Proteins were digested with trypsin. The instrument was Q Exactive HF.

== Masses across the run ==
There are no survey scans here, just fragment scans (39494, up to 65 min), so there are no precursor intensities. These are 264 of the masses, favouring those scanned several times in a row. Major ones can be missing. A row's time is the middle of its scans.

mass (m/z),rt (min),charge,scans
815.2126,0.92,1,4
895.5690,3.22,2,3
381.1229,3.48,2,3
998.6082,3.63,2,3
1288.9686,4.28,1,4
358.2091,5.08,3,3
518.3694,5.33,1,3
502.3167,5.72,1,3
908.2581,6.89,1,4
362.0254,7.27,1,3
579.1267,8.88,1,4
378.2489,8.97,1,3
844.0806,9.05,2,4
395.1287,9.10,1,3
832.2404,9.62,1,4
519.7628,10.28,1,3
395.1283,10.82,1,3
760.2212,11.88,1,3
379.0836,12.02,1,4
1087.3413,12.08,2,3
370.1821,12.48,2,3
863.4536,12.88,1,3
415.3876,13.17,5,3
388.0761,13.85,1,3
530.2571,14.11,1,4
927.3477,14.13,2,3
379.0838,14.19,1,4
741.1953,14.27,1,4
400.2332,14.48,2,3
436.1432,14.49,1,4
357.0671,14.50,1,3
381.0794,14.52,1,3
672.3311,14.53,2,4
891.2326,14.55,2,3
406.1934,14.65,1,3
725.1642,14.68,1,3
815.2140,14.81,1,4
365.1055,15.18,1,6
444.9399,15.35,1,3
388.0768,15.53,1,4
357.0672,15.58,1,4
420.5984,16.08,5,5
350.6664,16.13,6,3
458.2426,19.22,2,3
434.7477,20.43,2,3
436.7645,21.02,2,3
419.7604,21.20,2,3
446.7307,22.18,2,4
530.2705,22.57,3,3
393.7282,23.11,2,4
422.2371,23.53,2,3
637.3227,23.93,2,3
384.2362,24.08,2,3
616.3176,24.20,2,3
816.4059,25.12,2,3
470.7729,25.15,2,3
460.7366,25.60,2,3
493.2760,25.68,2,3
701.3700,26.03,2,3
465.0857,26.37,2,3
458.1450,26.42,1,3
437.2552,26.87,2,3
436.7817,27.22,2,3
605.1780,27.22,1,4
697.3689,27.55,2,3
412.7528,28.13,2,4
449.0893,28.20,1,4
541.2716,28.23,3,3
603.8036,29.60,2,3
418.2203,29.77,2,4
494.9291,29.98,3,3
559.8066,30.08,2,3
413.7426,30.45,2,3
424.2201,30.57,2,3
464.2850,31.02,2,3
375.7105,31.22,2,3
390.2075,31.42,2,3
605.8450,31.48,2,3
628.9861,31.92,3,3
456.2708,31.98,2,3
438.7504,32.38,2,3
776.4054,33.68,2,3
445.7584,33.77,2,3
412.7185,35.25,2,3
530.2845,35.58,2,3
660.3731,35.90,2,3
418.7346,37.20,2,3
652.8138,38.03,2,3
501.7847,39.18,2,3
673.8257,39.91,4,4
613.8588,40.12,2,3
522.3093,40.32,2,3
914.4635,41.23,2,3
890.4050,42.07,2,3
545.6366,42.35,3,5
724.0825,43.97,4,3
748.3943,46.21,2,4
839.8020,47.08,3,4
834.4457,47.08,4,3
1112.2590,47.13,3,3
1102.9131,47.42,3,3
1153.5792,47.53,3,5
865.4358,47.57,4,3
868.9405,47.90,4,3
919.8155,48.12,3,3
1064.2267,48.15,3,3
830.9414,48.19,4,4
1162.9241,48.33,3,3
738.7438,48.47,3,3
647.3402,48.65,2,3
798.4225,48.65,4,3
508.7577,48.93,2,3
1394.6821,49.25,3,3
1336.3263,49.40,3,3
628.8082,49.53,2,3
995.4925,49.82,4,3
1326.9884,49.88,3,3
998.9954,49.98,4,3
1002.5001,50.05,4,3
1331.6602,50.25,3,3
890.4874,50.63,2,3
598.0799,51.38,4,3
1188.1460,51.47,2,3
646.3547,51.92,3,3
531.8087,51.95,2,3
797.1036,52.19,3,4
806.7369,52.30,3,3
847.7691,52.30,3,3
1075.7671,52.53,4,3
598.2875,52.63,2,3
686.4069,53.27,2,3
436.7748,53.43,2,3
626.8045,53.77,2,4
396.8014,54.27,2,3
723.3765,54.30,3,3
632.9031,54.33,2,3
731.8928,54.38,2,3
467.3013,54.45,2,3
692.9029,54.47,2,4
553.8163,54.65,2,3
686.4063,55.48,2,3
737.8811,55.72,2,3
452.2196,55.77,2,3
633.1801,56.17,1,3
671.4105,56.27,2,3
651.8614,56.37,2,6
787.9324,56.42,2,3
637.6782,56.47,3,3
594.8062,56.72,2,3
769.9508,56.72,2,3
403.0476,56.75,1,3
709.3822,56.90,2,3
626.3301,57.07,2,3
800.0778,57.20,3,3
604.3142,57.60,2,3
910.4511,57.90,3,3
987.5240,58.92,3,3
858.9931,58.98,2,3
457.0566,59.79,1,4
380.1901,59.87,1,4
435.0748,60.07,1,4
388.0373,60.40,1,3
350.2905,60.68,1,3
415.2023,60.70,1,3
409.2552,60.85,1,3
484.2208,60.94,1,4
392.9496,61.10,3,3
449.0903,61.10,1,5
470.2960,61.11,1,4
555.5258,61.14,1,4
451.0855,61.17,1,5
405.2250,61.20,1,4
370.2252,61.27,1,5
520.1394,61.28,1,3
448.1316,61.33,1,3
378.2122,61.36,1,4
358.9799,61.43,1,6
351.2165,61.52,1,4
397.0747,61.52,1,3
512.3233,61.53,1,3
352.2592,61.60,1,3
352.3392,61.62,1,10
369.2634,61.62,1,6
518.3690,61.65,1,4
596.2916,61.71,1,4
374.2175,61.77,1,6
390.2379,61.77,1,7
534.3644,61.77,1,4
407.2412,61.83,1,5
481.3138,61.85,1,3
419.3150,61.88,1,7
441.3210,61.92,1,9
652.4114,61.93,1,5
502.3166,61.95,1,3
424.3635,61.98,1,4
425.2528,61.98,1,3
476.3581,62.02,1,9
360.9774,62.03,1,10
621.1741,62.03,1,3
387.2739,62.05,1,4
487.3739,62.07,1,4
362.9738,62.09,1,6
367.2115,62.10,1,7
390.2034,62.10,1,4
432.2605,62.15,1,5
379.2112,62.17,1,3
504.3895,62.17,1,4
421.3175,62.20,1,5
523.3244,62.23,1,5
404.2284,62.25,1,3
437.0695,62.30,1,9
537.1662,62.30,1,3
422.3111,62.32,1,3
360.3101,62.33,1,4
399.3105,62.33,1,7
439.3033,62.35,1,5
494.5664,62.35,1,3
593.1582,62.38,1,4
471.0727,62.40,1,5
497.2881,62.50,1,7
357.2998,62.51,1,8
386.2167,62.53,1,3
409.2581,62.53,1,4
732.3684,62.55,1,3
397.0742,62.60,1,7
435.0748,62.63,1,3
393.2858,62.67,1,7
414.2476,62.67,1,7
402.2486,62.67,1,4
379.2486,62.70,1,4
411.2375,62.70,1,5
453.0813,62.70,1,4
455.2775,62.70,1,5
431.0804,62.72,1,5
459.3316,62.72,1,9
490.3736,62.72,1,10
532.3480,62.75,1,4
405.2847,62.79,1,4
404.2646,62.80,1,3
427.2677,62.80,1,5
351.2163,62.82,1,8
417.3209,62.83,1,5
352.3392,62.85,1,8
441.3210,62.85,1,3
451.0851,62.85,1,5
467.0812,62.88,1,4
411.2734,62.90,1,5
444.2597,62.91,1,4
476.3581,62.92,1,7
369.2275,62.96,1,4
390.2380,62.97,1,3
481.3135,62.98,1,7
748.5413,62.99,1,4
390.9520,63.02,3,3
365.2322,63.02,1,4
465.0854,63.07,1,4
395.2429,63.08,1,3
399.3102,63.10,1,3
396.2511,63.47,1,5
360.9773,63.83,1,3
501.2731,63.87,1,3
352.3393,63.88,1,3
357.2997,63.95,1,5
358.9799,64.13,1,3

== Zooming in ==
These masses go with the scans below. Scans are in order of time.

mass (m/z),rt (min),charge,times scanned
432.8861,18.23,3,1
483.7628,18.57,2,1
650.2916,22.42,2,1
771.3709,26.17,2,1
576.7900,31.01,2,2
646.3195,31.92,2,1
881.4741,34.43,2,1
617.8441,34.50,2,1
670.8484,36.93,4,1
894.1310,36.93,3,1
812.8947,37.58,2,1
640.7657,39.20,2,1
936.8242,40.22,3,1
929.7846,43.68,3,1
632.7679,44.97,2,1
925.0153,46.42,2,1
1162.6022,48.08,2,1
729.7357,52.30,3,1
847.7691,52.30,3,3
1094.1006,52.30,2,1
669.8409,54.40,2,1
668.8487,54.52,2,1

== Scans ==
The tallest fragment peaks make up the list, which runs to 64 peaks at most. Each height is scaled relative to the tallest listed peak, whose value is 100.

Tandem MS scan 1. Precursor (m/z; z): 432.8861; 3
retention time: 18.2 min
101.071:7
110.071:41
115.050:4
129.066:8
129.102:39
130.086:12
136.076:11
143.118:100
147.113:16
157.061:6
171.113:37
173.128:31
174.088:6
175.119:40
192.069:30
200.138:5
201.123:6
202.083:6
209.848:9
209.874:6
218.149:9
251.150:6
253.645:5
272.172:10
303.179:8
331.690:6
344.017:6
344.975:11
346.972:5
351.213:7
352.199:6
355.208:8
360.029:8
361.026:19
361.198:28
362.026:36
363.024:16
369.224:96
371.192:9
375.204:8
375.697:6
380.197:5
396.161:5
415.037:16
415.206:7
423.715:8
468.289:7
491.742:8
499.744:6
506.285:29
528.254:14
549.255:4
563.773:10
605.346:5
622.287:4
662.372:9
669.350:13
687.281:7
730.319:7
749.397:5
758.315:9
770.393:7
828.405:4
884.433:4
Call: AVAGGGNTYHPPR
Match probability: 99%
Runners-up: none close
What each peak is:
175.119 → y1
272.172 → y2
369.224 → y3
506.285 → y4
253.645 → y4++
669.350 → y5
770.393 → y6
884.433 → y7
499.744 → y9++
528.254 → y10++
563.773 → y11++
171.113 → b2
351.213 → y3-H2O
352.199 → y3-NH3
143.118 → a2
101.071 → int. AG-CO
115.050 → int. GG
129.066 → int. AG
110.071 → imm. H
136.076 → imm. Y

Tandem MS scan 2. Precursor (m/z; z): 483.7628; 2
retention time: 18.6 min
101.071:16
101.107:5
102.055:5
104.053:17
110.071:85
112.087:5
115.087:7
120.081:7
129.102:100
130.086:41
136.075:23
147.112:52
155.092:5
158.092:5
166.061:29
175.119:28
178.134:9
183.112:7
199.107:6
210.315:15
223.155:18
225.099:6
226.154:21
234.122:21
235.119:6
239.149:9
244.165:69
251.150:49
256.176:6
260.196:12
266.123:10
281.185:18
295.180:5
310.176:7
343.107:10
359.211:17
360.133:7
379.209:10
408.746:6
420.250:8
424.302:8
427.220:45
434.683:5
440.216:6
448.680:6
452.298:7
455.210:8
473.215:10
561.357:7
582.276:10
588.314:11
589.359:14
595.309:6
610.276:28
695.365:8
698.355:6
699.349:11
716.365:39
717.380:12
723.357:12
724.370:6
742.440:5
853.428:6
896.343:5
Call: LHQC[+71.0371]GLPK
Match probability: 90%
Runners-up: none close
What each peak is:
147.112 → y1
244.165 → y2
588.314 → y5
716.365 → y6
853.428 → y7
427.220 → y7++
251.150 → b2
379.209 → b3
610.276 → b5
723.357 → b6
129.102 → y1-H2O
130.086 → y1-NH3
226.154 → y2-H2O
699.349 → y6-NH3
223.155 → a2
582.276 → a5
695.365 → a6
266.123 → int. HQ
360.133 → int. QC[+71.0371]G
473.215 → int. QC[+71.0371]GL
101.071 → imm. Q
101.107 → imm. K
110.071 → imm. H

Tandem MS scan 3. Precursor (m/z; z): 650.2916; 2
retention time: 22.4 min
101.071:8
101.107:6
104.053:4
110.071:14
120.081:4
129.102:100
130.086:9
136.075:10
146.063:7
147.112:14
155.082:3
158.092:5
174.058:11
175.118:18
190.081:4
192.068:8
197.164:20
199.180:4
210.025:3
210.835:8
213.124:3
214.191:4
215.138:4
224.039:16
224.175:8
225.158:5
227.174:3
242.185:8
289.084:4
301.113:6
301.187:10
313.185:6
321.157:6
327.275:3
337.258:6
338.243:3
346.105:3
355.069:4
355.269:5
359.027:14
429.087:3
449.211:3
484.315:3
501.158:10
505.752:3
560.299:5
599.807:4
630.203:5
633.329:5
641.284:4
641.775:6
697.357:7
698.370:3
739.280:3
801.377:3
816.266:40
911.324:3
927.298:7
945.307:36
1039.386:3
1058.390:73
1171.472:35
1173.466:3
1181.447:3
Call: no reliable match

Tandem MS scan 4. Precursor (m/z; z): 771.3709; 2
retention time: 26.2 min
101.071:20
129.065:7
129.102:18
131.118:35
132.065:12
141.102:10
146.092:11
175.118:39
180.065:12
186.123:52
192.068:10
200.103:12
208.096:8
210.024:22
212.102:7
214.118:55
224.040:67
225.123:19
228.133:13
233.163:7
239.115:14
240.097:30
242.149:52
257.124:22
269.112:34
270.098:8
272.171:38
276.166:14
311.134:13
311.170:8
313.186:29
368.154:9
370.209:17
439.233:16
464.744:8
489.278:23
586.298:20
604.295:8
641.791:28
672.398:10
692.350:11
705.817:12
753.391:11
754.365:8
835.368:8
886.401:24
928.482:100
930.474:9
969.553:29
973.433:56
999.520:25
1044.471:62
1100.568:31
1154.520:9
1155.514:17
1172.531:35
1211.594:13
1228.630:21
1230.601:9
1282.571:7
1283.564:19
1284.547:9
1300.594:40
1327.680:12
Call: LQQQASDGQFYTR
Match probability: 99%
Runners-up: none close
What each peak is:
175.118 → y1
276.166 → y2
439.233 → y3
586.298 → y4
886.401 → y7
973.433 → y8
1044.471 → y9
1172.531 → y10
1300.594 → y11
242.149 → b2
370.209 → b3
1154.520 → y10-H2O
1155.514 → y10-NH3
1282.571 → y11-H2O
1283.564 → y11-NH3
641.791 → y11-H2O++
705.817 → y12-H2O++
225.123 → b2-NH3
101.071 → imm. Q

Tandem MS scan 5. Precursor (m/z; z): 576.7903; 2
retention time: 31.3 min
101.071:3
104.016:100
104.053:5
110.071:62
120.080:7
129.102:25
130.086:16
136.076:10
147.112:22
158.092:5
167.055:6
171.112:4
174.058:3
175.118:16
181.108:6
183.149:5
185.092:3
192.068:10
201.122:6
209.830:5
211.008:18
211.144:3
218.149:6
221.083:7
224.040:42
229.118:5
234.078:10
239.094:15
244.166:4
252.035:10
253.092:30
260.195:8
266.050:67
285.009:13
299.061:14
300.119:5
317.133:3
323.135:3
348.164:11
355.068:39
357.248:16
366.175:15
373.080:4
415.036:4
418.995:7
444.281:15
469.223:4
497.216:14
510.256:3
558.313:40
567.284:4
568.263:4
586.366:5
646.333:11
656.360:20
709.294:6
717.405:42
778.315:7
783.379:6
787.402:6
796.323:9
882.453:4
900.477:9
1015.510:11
Call: HDLMPDSPLK
Match probability: 99%
Runners-up: none close
What each peak is:
147.112 → y1
260.195 → y2
357.248 → y3
444.281 → y4
656.360 → y6
787.402 → y7
900.477 → y8
1015.510 → y9
253.092 → b2
366.175 → b3
497.216 → b4
709.294 → b6
796.323 → b7
129.102 → y1-H2O
130.086 → y1-NH3
348.164 → b3-H2O
778.315 → b7-H2O
469.223 → a4
300.119 → int. PDS
510.256 → int. PDSPL
104.053 → imm. M
110.071 → imm. H

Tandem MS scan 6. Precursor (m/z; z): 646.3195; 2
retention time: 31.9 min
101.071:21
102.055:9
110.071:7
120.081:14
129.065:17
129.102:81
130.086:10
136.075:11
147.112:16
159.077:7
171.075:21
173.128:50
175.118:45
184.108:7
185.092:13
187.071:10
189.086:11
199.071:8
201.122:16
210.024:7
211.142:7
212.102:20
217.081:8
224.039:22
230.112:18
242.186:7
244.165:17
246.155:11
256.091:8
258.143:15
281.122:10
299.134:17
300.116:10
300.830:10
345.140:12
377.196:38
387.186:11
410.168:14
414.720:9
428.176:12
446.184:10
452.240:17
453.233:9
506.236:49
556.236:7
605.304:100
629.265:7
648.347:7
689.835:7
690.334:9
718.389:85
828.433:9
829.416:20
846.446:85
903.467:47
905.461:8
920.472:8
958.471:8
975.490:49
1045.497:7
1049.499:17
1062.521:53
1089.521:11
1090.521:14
Call: no confident match

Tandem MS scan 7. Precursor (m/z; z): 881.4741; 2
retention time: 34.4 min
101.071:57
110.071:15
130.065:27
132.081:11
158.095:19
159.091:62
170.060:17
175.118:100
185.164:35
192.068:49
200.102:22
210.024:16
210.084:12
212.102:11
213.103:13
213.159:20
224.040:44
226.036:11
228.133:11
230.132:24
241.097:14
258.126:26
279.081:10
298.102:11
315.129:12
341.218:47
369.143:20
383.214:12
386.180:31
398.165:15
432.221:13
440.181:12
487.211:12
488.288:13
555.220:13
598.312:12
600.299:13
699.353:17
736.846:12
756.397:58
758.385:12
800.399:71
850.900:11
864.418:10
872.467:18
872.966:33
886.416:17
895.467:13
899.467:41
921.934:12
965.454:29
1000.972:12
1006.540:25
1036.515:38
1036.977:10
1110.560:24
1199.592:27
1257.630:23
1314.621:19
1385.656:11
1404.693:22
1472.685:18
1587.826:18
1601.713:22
Call: IVQFFSQRPQVQER
Match probability: 90%
Runners-up: none close
What each peak is:
175.118 → y1
432.221 → y3
756.397 → y6
213.159 → b2
341.218 → b3
488.288 → b4
1006.540 → b8
1587.826 → b13
895.467 → y7-NH3
1110.560 → y9-NH3
1257.630 → y10-NH3
1404.693 → y11-NH3
185.164 → a2
872.467 → p-H2O++
101.071 → imm. Q
872.966 → p-H2O++ 13C
Likely also present: WAQADAASAAVESADYHVTTSQHAR/3 at m/z 881.75, with y3 383.214, b3 386.180, y6 699.353, y7 800.399, y8 899.467, y10 1199.592, y11 1314.621, y12 1385.656, y13 1472.685

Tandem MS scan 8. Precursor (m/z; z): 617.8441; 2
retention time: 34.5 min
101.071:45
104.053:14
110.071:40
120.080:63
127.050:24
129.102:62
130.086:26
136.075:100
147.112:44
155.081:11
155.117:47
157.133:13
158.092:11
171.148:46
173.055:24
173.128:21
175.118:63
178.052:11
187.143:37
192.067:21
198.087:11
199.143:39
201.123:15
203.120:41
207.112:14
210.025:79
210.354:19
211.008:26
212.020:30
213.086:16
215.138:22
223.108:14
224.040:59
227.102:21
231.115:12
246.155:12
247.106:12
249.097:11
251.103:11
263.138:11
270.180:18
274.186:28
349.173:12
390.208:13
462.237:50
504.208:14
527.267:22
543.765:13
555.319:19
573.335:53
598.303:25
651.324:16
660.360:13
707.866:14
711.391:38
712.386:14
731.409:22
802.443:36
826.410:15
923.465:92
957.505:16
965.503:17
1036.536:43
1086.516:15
Call: VVAYAATLAEAR
Match probability: 99%
Runners-up: none close
What each peak is:
175.118 → y1
246.155 → y2
660.360 → y6
731.409 → y7
802.443 → y8
965.503 → y9
1036.536 → y10
199.143 → b2
270.180 → b3
158.092 → y1-NH3
171.148 → a2
136.075 → imm. Y
Likely also present: GDQSYTLYPDLAHSQR/3 at m/z 617.63, with b2 173.055, y3 390.208, y4 527.267, y5 598.303, y6 711.391, y7 826.410, y8 923.465

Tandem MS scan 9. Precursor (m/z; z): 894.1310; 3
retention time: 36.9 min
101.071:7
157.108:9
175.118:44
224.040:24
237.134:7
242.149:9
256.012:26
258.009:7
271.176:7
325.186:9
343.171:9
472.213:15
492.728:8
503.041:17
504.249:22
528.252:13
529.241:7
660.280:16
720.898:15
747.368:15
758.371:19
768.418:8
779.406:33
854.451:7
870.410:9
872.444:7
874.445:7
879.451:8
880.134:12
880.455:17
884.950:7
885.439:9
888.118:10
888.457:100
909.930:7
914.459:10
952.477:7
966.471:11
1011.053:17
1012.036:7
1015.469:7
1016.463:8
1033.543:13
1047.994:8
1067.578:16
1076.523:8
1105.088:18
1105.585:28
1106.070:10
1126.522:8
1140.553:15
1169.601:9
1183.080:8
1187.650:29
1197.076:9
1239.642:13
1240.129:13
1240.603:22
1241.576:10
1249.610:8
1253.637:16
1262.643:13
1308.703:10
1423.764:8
Call: RGEEGMPLNAANPRPNNIYGQIIR
Match probability: 99%
Runners-up: none close
What each peak is:
175.118 → y1
1187.650 → y10
720.898 → y12++
1011.053 → y18++
1105.088 → y20++
1169.601 → y21++
1262.643 → y23++
343.171 → b3
472.213 → b4
529.241 → b5
660.280 → b6
870.410 → b8
492.728 → b9++
528.252 → b10++
1126.522 → b11
747.368 → b14++
909.930 → b17++
966.471 → b18++
1047.994 → b19++
1076.523 → b20++
1140.553 → b21++
1197.076 → b22++
1253.637 → b23++
157.108 → y1-H2O
271.176 → y2-NH3
1423.764 → y12-NH3
888.118 → p-H2O+++
888.457 → p-NH3+++
242.149 → int. QI
325.186 → int. PLN
101.071 → imm. Q
1105.585 → y20++ 13C

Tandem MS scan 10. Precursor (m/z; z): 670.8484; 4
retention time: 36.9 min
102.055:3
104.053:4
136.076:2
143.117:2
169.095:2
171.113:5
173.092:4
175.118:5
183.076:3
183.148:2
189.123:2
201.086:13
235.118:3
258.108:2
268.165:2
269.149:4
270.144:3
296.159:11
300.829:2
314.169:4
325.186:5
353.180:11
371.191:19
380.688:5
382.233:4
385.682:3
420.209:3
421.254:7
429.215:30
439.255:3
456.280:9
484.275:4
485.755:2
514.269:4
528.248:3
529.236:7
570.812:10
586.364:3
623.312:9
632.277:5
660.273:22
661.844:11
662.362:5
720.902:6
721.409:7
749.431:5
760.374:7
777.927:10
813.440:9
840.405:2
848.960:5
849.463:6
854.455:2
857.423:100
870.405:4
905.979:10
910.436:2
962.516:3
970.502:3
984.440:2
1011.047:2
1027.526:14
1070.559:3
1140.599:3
The same neutral mass as scan 9, in a different charge state and at about the same time. The peaks in common include scan 9's b5, b6, b8, b10++, y1, y12++ and y18++.
Call: RGEEGMPLNAANPRPNNIYGQIIR
Match probability: 90%
Runners-up: none close
What each peak is:
175.118 → y1
586.364 → y5
749.431 → y6
720.902 → y12++
777.927 → y13++
813.440 → y14++
848.960 → y15++
905.979 → y16++
962.516 → y17++
1011.047 → y18++
529.236 → b5
660.273 → b6
870.405 → b8
984.440 → b9
528.248 → b10++
632.277 → a6
325.186 → int. PLN
102.055 → imm. E
104.053 → imm. M
136.076 → imm. Y
721.409 → y12++ 13C
849.463 → y15++ 13C
Likely also present: EALGLPHSDVFR/2 at m/z 670.85, with b2 201.086, b3 314.169, b4 371.191, y3 421.254, b5 484.275, y5 623.312, y6 760.374, y7 857.423, y8 970.502, y9 1027.526

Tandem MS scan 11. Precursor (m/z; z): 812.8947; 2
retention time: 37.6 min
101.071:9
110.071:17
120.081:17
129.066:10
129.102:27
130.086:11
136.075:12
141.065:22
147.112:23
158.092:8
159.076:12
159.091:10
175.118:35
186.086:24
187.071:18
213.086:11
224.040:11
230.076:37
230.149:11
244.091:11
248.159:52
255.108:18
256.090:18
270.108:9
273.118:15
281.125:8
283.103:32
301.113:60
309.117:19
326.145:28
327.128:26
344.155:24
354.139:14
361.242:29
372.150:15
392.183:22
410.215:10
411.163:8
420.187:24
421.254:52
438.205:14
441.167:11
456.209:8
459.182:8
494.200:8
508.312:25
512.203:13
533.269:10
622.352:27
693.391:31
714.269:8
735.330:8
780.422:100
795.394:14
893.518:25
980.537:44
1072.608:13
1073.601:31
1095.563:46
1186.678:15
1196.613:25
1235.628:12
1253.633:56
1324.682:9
Call: ADGGAGTDSISANFITK
Match probability: 99%
Runners-up: none close
What each peak is:
147.112 → y1
248.159 → y2
361.242 → y3
508.312 → y4
622.352 → y5
693.391 → y6
780.422 → y7
980.537 → y9
1095.563 → y10
1196.613 → y11
1253.633 → y12
1324.682 → y13
187.071 → b2
244.091 → b3
301.113 → b4
372.150 → b5
129.102 → y1-H2O
130.086 → y1-NH3
230.149 → y2-H2O
1235.628 → y12-H2O
283.103 → b4-H2O
354.139 → b5-H2O
411.163 → b6-H2O
512.203 → b7-H2O
714.269 → b9-H2O
159.076 → a2
273.118 → a4
344.155 → a5
101.071 → int. GA-CO
129.066 → int. GA
158.092 → int. AN-CO
186.086 → int. AN
230.076 → int. DGG
420.187 → int. SANF
120.081 → imm. F

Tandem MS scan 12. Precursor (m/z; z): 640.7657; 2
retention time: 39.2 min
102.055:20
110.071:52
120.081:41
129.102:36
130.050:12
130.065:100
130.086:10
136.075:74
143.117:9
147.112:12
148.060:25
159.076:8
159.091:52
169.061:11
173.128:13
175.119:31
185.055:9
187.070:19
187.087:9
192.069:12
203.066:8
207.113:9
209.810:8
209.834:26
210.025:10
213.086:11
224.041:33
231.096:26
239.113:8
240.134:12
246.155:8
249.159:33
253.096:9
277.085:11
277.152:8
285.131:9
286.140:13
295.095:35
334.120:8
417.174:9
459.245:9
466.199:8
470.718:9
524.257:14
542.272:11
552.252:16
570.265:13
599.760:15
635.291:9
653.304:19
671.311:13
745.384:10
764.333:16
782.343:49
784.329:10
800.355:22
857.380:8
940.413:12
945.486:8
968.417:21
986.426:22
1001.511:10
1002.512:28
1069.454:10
Call: EGVFHTEWM(ox)E
Match probability: 99%
Runners-up: none close
What each peak is:
148.060 → y1
295.095 → y2
187.070 → b2
286.140 → b3
570.265 → b5
671.311 → b6
800.355 → b7
986.426 → b8
130.050 → y1-H2O
231.096 → y2-CH4SO
277.085 → y2-H2O
417.174 → y3-CH4SO
169.061 → b2-H2O
552.252 → b5-H2O
653.304 → b6-H2O
782.343 → b7-H2O
968.417 → b8-H2O
102.055 → a1
159.076 → a2
542.272 → a5
110.071 → imm. H
120.081 → imm. F
159.091 → imm. W

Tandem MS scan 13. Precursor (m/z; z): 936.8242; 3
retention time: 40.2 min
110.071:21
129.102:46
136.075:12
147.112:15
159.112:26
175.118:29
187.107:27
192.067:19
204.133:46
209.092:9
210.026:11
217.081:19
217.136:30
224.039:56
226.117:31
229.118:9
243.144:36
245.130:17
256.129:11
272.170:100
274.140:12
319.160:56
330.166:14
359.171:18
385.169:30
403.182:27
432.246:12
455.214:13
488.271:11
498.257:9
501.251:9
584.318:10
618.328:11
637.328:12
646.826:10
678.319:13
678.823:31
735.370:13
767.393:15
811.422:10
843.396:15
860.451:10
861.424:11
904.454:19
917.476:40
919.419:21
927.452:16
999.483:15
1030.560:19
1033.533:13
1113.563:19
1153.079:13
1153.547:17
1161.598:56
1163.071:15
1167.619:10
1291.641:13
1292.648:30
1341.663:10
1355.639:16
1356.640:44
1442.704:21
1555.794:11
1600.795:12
Call: MLNKPVEEVNVITC[+71.0371]HLGNGGSVTAVR
Match probability: 90%
Runners-up: none close
What each peak is:
175.118 → y1
860.451 → y9
917.476 → y10
1030.560 → y11
1167.619 → y12
1341.663 → y13
1442.704 → y14
1555.794 → y15
1161.598 → y22++
245.130 → b2
359.171 → b3
584.318 → b5
1153.079 → y22-NH3++
618.328 → b11-H2O++
217.136 → a2
455.214 → int. PVEE
110.071 → imm. H

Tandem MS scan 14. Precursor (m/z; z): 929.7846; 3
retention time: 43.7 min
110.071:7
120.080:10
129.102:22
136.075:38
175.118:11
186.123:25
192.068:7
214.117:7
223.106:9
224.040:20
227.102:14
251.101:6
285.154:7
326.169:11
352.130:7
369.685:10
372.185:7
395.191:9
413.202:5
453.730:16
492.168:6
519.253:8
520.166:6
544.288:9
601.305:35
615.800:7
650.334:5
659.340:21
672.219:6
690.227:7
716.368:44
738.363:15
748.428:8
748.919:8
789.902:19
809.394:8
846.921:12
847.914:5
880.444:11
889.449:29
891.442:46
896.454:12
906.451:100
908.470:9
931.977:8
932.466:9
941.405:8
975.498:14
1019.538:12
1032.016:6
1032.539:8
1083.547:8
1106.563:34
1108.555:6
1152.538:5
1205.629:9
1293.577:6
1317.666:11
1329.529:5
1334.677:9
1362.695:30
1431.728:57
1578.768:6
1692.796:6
Call: YSDNGSTLSAVNFPEVSLPAHGPNASR
Match probability: 99%
Runners-up: none close
What each peak is:
175.118 → y1
544.288 → y5
601.305 → y6
738.363 → y7
369.685 → y7++
809.394 → y8
906.451 → y9
453.730 → y9++
1019.538 → y10
1106.563 → y11
1205.629 → y12
1334.677 → y13
1431.728 → y14
716.368 → y14++
789.902 → y15++
846.921 → y16++
896.454 → y17++
931.977 → y18++
975.498 → y19++
251.101 → b2
1317.666 → y13-NH3
520.166 → b5-NH3
223.106 → a2
186.123 → int. VN-CO
214.117 → int. VN
227.102 → int. PE
285.154 → int. AVN
326.169 → int. PEV
372.185 → int. SAVN
413.202 → int. PEVS
110.071 → imm. H
120.080 → imm. F
136.075 → imm. Y

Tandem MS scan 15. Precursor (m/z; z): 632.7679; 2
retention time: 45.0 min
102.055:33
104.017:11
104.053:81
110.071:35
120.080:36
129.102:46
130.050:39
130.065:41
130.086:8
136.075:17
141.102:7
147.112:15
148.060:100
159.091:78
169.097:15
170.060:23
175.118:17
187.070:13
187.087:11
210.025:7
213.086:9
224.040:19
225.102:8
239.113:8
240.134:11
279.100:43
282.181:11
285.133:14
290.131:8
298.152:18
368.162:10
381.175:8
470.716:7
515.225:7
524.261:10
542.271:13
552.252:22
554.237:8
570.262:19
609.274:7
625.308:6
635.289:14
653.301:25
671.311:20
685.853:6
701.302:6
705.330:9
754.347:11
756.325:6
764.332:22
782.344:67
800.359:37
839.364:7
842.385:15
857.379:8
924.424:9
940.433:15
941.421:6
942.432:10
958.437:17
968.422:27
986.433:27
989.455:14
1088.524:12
Compared with scan 12, this peptide measures about 16.00 Da lighter. Recurring here: that scan's b2, b5, b6, b7, b8 and y1. Shifted by that mass: scan 12's y2 to 279.100.
Call: EGVFHTEWME
Match probability: 99%
Runners-up: none close
What each peak is:
148.060 → y1
279.100 → y2
187.070 → b2
570.262 → b5
671.311 → b6
800.359 → b7
986.433 → b8
130.050 → y1-H2O
552.252 → b5-H2O
653.301 → b6-H2O
782.344 → b7-H2O
968.422 → b8-H2O
102.055 → a1
542.271 → a5
958.437 → a8
239.113 → int. HT
285.133 → int. FH
515.225 → int. FHTE
554.237 → int. HTEW
104.053 → imm. M
110.071 → imm. H
120.080 → imm. F
159.091 → imm. W

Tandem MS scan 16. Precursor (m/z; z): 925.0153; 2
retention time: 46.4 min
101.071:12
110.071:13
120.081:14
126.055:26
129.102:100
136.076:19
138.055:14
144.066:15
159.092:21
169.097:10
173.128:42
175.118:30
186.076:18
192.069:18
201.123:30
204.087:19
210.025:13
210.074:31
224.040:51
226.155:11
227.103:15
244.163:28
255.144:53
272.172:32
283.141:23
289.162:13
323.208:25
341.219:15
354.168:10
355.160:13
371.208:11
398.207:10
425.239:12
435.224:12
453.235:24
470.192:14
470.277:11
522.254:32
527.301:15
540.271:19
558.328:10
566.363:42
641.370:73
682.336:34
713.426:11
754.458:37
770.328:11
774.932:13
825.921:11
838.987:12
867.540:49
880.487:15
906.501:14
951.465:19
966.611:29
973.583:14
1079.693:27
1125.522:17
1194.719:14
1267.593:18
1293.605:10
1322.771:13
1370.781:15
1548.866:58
Call: DGKPEQDLVILPALANR
Match probability: 99%
Runners-up: none close
What each peak is:
175.118 → y1
289.162 → y2
641.370 → y6
754.458 → y7
867.540 → y8
966.611 → y9
1079.693 → y10
1194.719 → y11
1322.771 → y12
1548.866 → y14
774.932 → y14++
838.987 → y15++
398.207 → b4
770.328 → b7
527.301 → y5-NH3
283.141 → b3-H2O
355.160 → int. PEQ
682.336 → int. PEQDLV
101.071 → imm. Q

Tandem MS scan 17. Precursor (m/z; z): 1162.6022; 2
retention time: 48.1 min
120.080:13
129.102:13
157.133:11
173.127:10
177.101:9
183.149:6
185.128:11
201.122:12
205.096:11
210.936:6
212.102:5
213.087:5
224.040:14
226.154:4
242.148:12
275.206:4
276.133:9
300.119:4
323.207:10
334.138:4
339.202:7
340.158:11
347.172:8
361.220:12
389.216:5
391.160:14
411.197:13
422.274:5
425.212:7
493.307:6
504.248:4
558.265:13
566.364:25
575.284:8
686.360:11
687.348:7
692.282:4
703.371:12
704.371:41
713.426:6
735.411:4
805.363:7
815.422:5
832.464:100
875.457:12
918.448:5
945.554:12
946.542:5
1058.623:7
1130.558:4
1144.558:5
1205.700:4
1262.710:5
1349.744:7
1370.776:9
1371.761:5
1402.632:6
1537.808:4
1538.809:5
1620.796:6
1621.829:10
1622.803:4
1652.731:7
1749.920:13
Call: AIGFADPDSTSGFLIPNQAFKK
Match probability: 99%
Runners-up: none close
What each peak is:
275.206 → y2
422.274 → y3
493.307 → y4
735.411 → y6
832.464 → y7
945.554 → y8
1058.623 → y9
1205.700 → y10
1262.710 → y11
1349.744 → y12
1537.808 → y14
1749.920 → y16
875.457 → y16++
185.128 → b2
242.148 → b3
389.216 → b4
575.284 → b6
129.102 → y1-H2O
815.422 → y7-NH3
157.133 → a2
361.220 → a4
276.133 → int. GFA
300.119 → int. PDS
334.138 → int. FAD
340.158 → int. PNQ
347.172 → int. QAF
391.160 → int. GFAD
411.197 → int. PNQA
558.265 → int. PNQAF
686.360 → int. PNQAFK
120.080 → imm. F
1538.809 → y14 13C

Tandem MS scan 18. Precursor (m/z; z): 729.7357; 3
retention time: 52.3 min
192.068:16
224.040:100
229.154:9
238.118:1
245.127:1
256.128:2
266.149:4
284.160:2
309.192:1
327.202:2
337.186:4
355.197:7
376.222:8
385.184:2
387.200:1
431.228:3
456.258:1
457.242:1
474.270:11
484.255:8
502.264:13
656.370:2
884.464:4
Call: AIVGAGPGSLGPVNLPMPVVADR
Match probability: 60%
Runners-up: none close
What each peak is:
656.370 → y6
884.464 → y8

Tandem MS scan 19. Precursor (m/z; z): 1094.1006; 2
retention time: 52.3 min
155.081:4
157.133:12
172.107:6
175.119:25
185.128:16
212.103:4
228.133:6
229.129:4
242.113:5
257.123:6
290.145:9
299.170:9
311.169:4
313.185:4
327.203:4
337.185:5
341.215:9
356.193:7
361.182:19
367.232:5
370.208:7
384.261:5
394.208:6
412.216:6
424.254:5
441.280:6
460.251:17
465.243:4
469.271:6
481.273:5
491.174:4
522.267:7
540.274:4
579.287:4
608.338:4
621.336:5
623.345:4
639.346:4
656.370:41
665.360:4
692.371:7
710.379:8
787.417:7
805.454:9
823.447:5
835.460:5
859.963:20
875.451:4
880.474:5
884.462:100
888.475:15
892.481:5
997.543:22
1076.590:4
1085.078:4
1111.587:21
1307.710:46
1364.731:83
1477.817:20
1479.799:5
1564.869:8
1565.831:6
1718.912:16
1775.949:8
Call: AIVGAGPGSLGPVNLPMPVVADR
Match probability: 99%
Runners-up: none close
What each peak is:
175.119 → y1
290.145 → y2
361.182 → y3
460.251 → y4
656.370 → y6
787.417 → y7
884.462 → y8
997.543 → y9
1111.587 → y10
1307.710 → y12
1364.731 → y13
1477.817 → y14
1564.869 → y15
1718.912 → y17
859.963 → y17++
1775.949 → y18
888.475 → y18++
185.128 → b2
341.215 → b4
469.271 → b6
623.345 → b8
710.379 → b9
880.474 → b11
1076.590 → b13
639.346 → y6-NH3
692.371 → b9-H2O
805.454 → b10-H2O
157.133 → a2
441.280 → a6
1085.078 → p-H2O++
155.081 → int. GP
212.103 → int. GPG
228.133 → int. NL
242.113 → int. PGS
311.169 → int. PVN
327.203 → int. VNL
367.232 → int. LGPV
412.216 → int. PGSLG
424.254 → int. PVNL

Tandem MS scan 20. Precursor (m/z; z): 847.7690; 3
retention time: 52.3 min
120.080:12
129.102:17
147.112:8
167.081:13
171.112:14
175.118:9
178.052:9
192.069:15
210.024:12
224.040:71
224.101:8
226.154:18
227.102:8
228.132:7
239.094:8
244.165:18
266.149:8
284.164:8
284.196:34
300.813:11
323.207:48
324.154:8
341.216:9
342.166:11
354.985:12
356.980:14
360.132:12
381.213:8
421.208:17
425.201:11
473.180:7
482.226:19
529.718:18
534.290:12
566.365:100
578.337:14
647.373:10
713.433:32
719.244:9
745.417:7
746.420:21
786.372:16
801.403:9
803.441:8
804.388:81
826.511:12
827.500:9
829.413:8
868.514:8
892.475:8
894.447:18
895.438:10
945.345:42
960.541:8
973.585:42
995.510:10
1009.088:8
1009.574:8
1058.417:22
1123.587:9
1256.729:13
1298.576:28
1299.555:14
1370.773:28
Call: no confident match

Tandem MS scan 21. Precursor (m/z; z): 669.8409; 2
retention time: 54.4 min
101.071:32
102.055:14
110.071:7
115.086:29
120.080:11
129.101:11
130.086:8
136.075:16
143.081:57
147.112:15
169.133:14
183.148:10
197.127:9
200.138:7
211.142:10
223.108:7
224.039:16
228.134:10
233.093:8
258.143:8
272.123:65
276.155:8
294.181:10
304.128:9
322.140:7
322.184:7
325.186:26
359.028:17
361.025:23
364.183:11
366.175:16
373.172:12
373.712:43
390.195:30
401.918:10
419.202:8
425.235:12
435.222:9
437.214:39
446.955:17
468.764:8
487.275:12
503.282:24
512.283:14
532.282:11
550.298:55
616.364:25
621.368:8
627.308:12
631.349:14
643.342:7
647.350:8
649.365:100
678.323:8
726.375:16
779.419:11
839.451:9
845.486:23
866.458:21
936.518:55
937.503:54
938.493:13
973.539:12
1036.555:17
Call: AAEMPLVDFAFK
Match probability: 99%
Runners-up: none close
What each peak is:
147.112 → y1
294.181 → y2
512.283 → y4
627.308 → y5
726.375 → y6
839.451 → y7
936.518 → y8
468.764 → y8++
143.081 → b2
272.123 → b3
129.101 → y1-H2O
130.086 → y1-NH3
115.086 → a2
425.235 → int. PLVD
643.342 → int. PLVDFA
102.055 → imm. E
120.080 → imm. F
Likely also present: EVHAIVPVQVASYLLNEK/3 at m/z 670.37, with y2 276.155, b3 366.175, y3 390.195, b4 437.214, y4 503.282, b5 550.298, y5 616.364, b6 649.365, b8 845.486, y7 866.458, b9 973.539

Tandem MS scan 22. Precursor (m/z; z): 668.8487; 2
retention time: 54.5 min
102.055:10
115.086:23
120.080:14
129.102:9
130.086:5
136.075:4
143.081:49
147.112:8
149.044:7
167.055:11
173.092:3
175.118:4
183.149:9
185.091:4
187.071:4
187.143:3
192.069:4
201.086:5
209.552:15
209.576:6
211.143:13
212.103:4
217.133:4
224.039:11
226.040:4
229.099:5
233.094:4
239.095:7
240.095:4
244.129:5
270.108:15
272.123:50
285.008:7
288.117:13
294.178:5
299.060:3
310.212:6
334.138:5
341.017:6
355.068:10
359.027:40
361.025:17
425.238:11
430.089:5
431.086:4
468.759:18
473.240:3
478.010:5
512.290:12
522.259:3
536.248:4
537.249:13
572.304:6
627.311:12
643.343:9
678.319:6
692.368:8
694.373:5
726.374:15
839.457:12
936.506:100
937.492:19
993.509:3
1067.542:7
Call: ADTLPFGLEAFR
Match probability: 99%
Runners-up: none close
What each peak is:
175.118 → y1
522.259 → y4
692.368 → y6
839.457 → y7
936.506 → y8
468.759 → y8++
187.071 → b2
288.117 → b3
270.108 → b3-H2O
627.311 → b6-H2O
102.055 → imm. E
120.080 → imm. F

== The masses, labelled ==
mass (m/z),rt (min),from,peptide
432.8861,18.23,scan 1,AVAGGGNTYHPPR
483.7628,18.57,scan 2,LHQC[+71.0371]GLPK
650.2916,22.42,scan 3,unlabelled
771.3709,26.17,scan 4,LQQQASDGQFYTR
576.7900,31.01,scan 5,HDLMPDSPLK
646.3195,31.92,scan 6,unlabelled
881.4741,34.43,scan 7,IVQFFSQRPQVQER
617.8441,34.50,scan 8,VVAYAATLAEAR
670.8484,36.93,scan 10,RGEEGMPLNAANPRPNNIYGQIIR
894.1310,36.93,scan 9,RGEEGMPLNAANPRPNNIYGQIIR
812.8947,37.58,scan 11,ADGGAGTDSISANFITK
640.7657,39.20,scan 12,EGVFHTEWM(ox)E
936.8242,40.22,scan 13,MLNKPVEEVNVITC[+71.0371]HLGNGGSVTAVR
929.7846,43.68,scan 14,YSDNGSTLSAVNFPEVSLPAHGPNASR
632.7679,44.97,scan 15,EGVFHTEWME
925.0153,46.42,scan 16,DGKPEQDLVILPALANR
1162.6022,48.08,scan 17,AIGFADPDSTSGFLIPNQAFKK
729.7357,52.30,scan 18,AIVGAGPGSLGPVNLPMPVVADR (uncertain)
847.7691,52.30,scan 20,unlabelled
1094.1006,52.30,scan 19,AIVGAGPGSLGPVNLPMPVVADR
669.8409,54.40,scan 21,AAEMPLVDFAFK
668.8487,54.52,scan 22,ADTLPFGLEAFR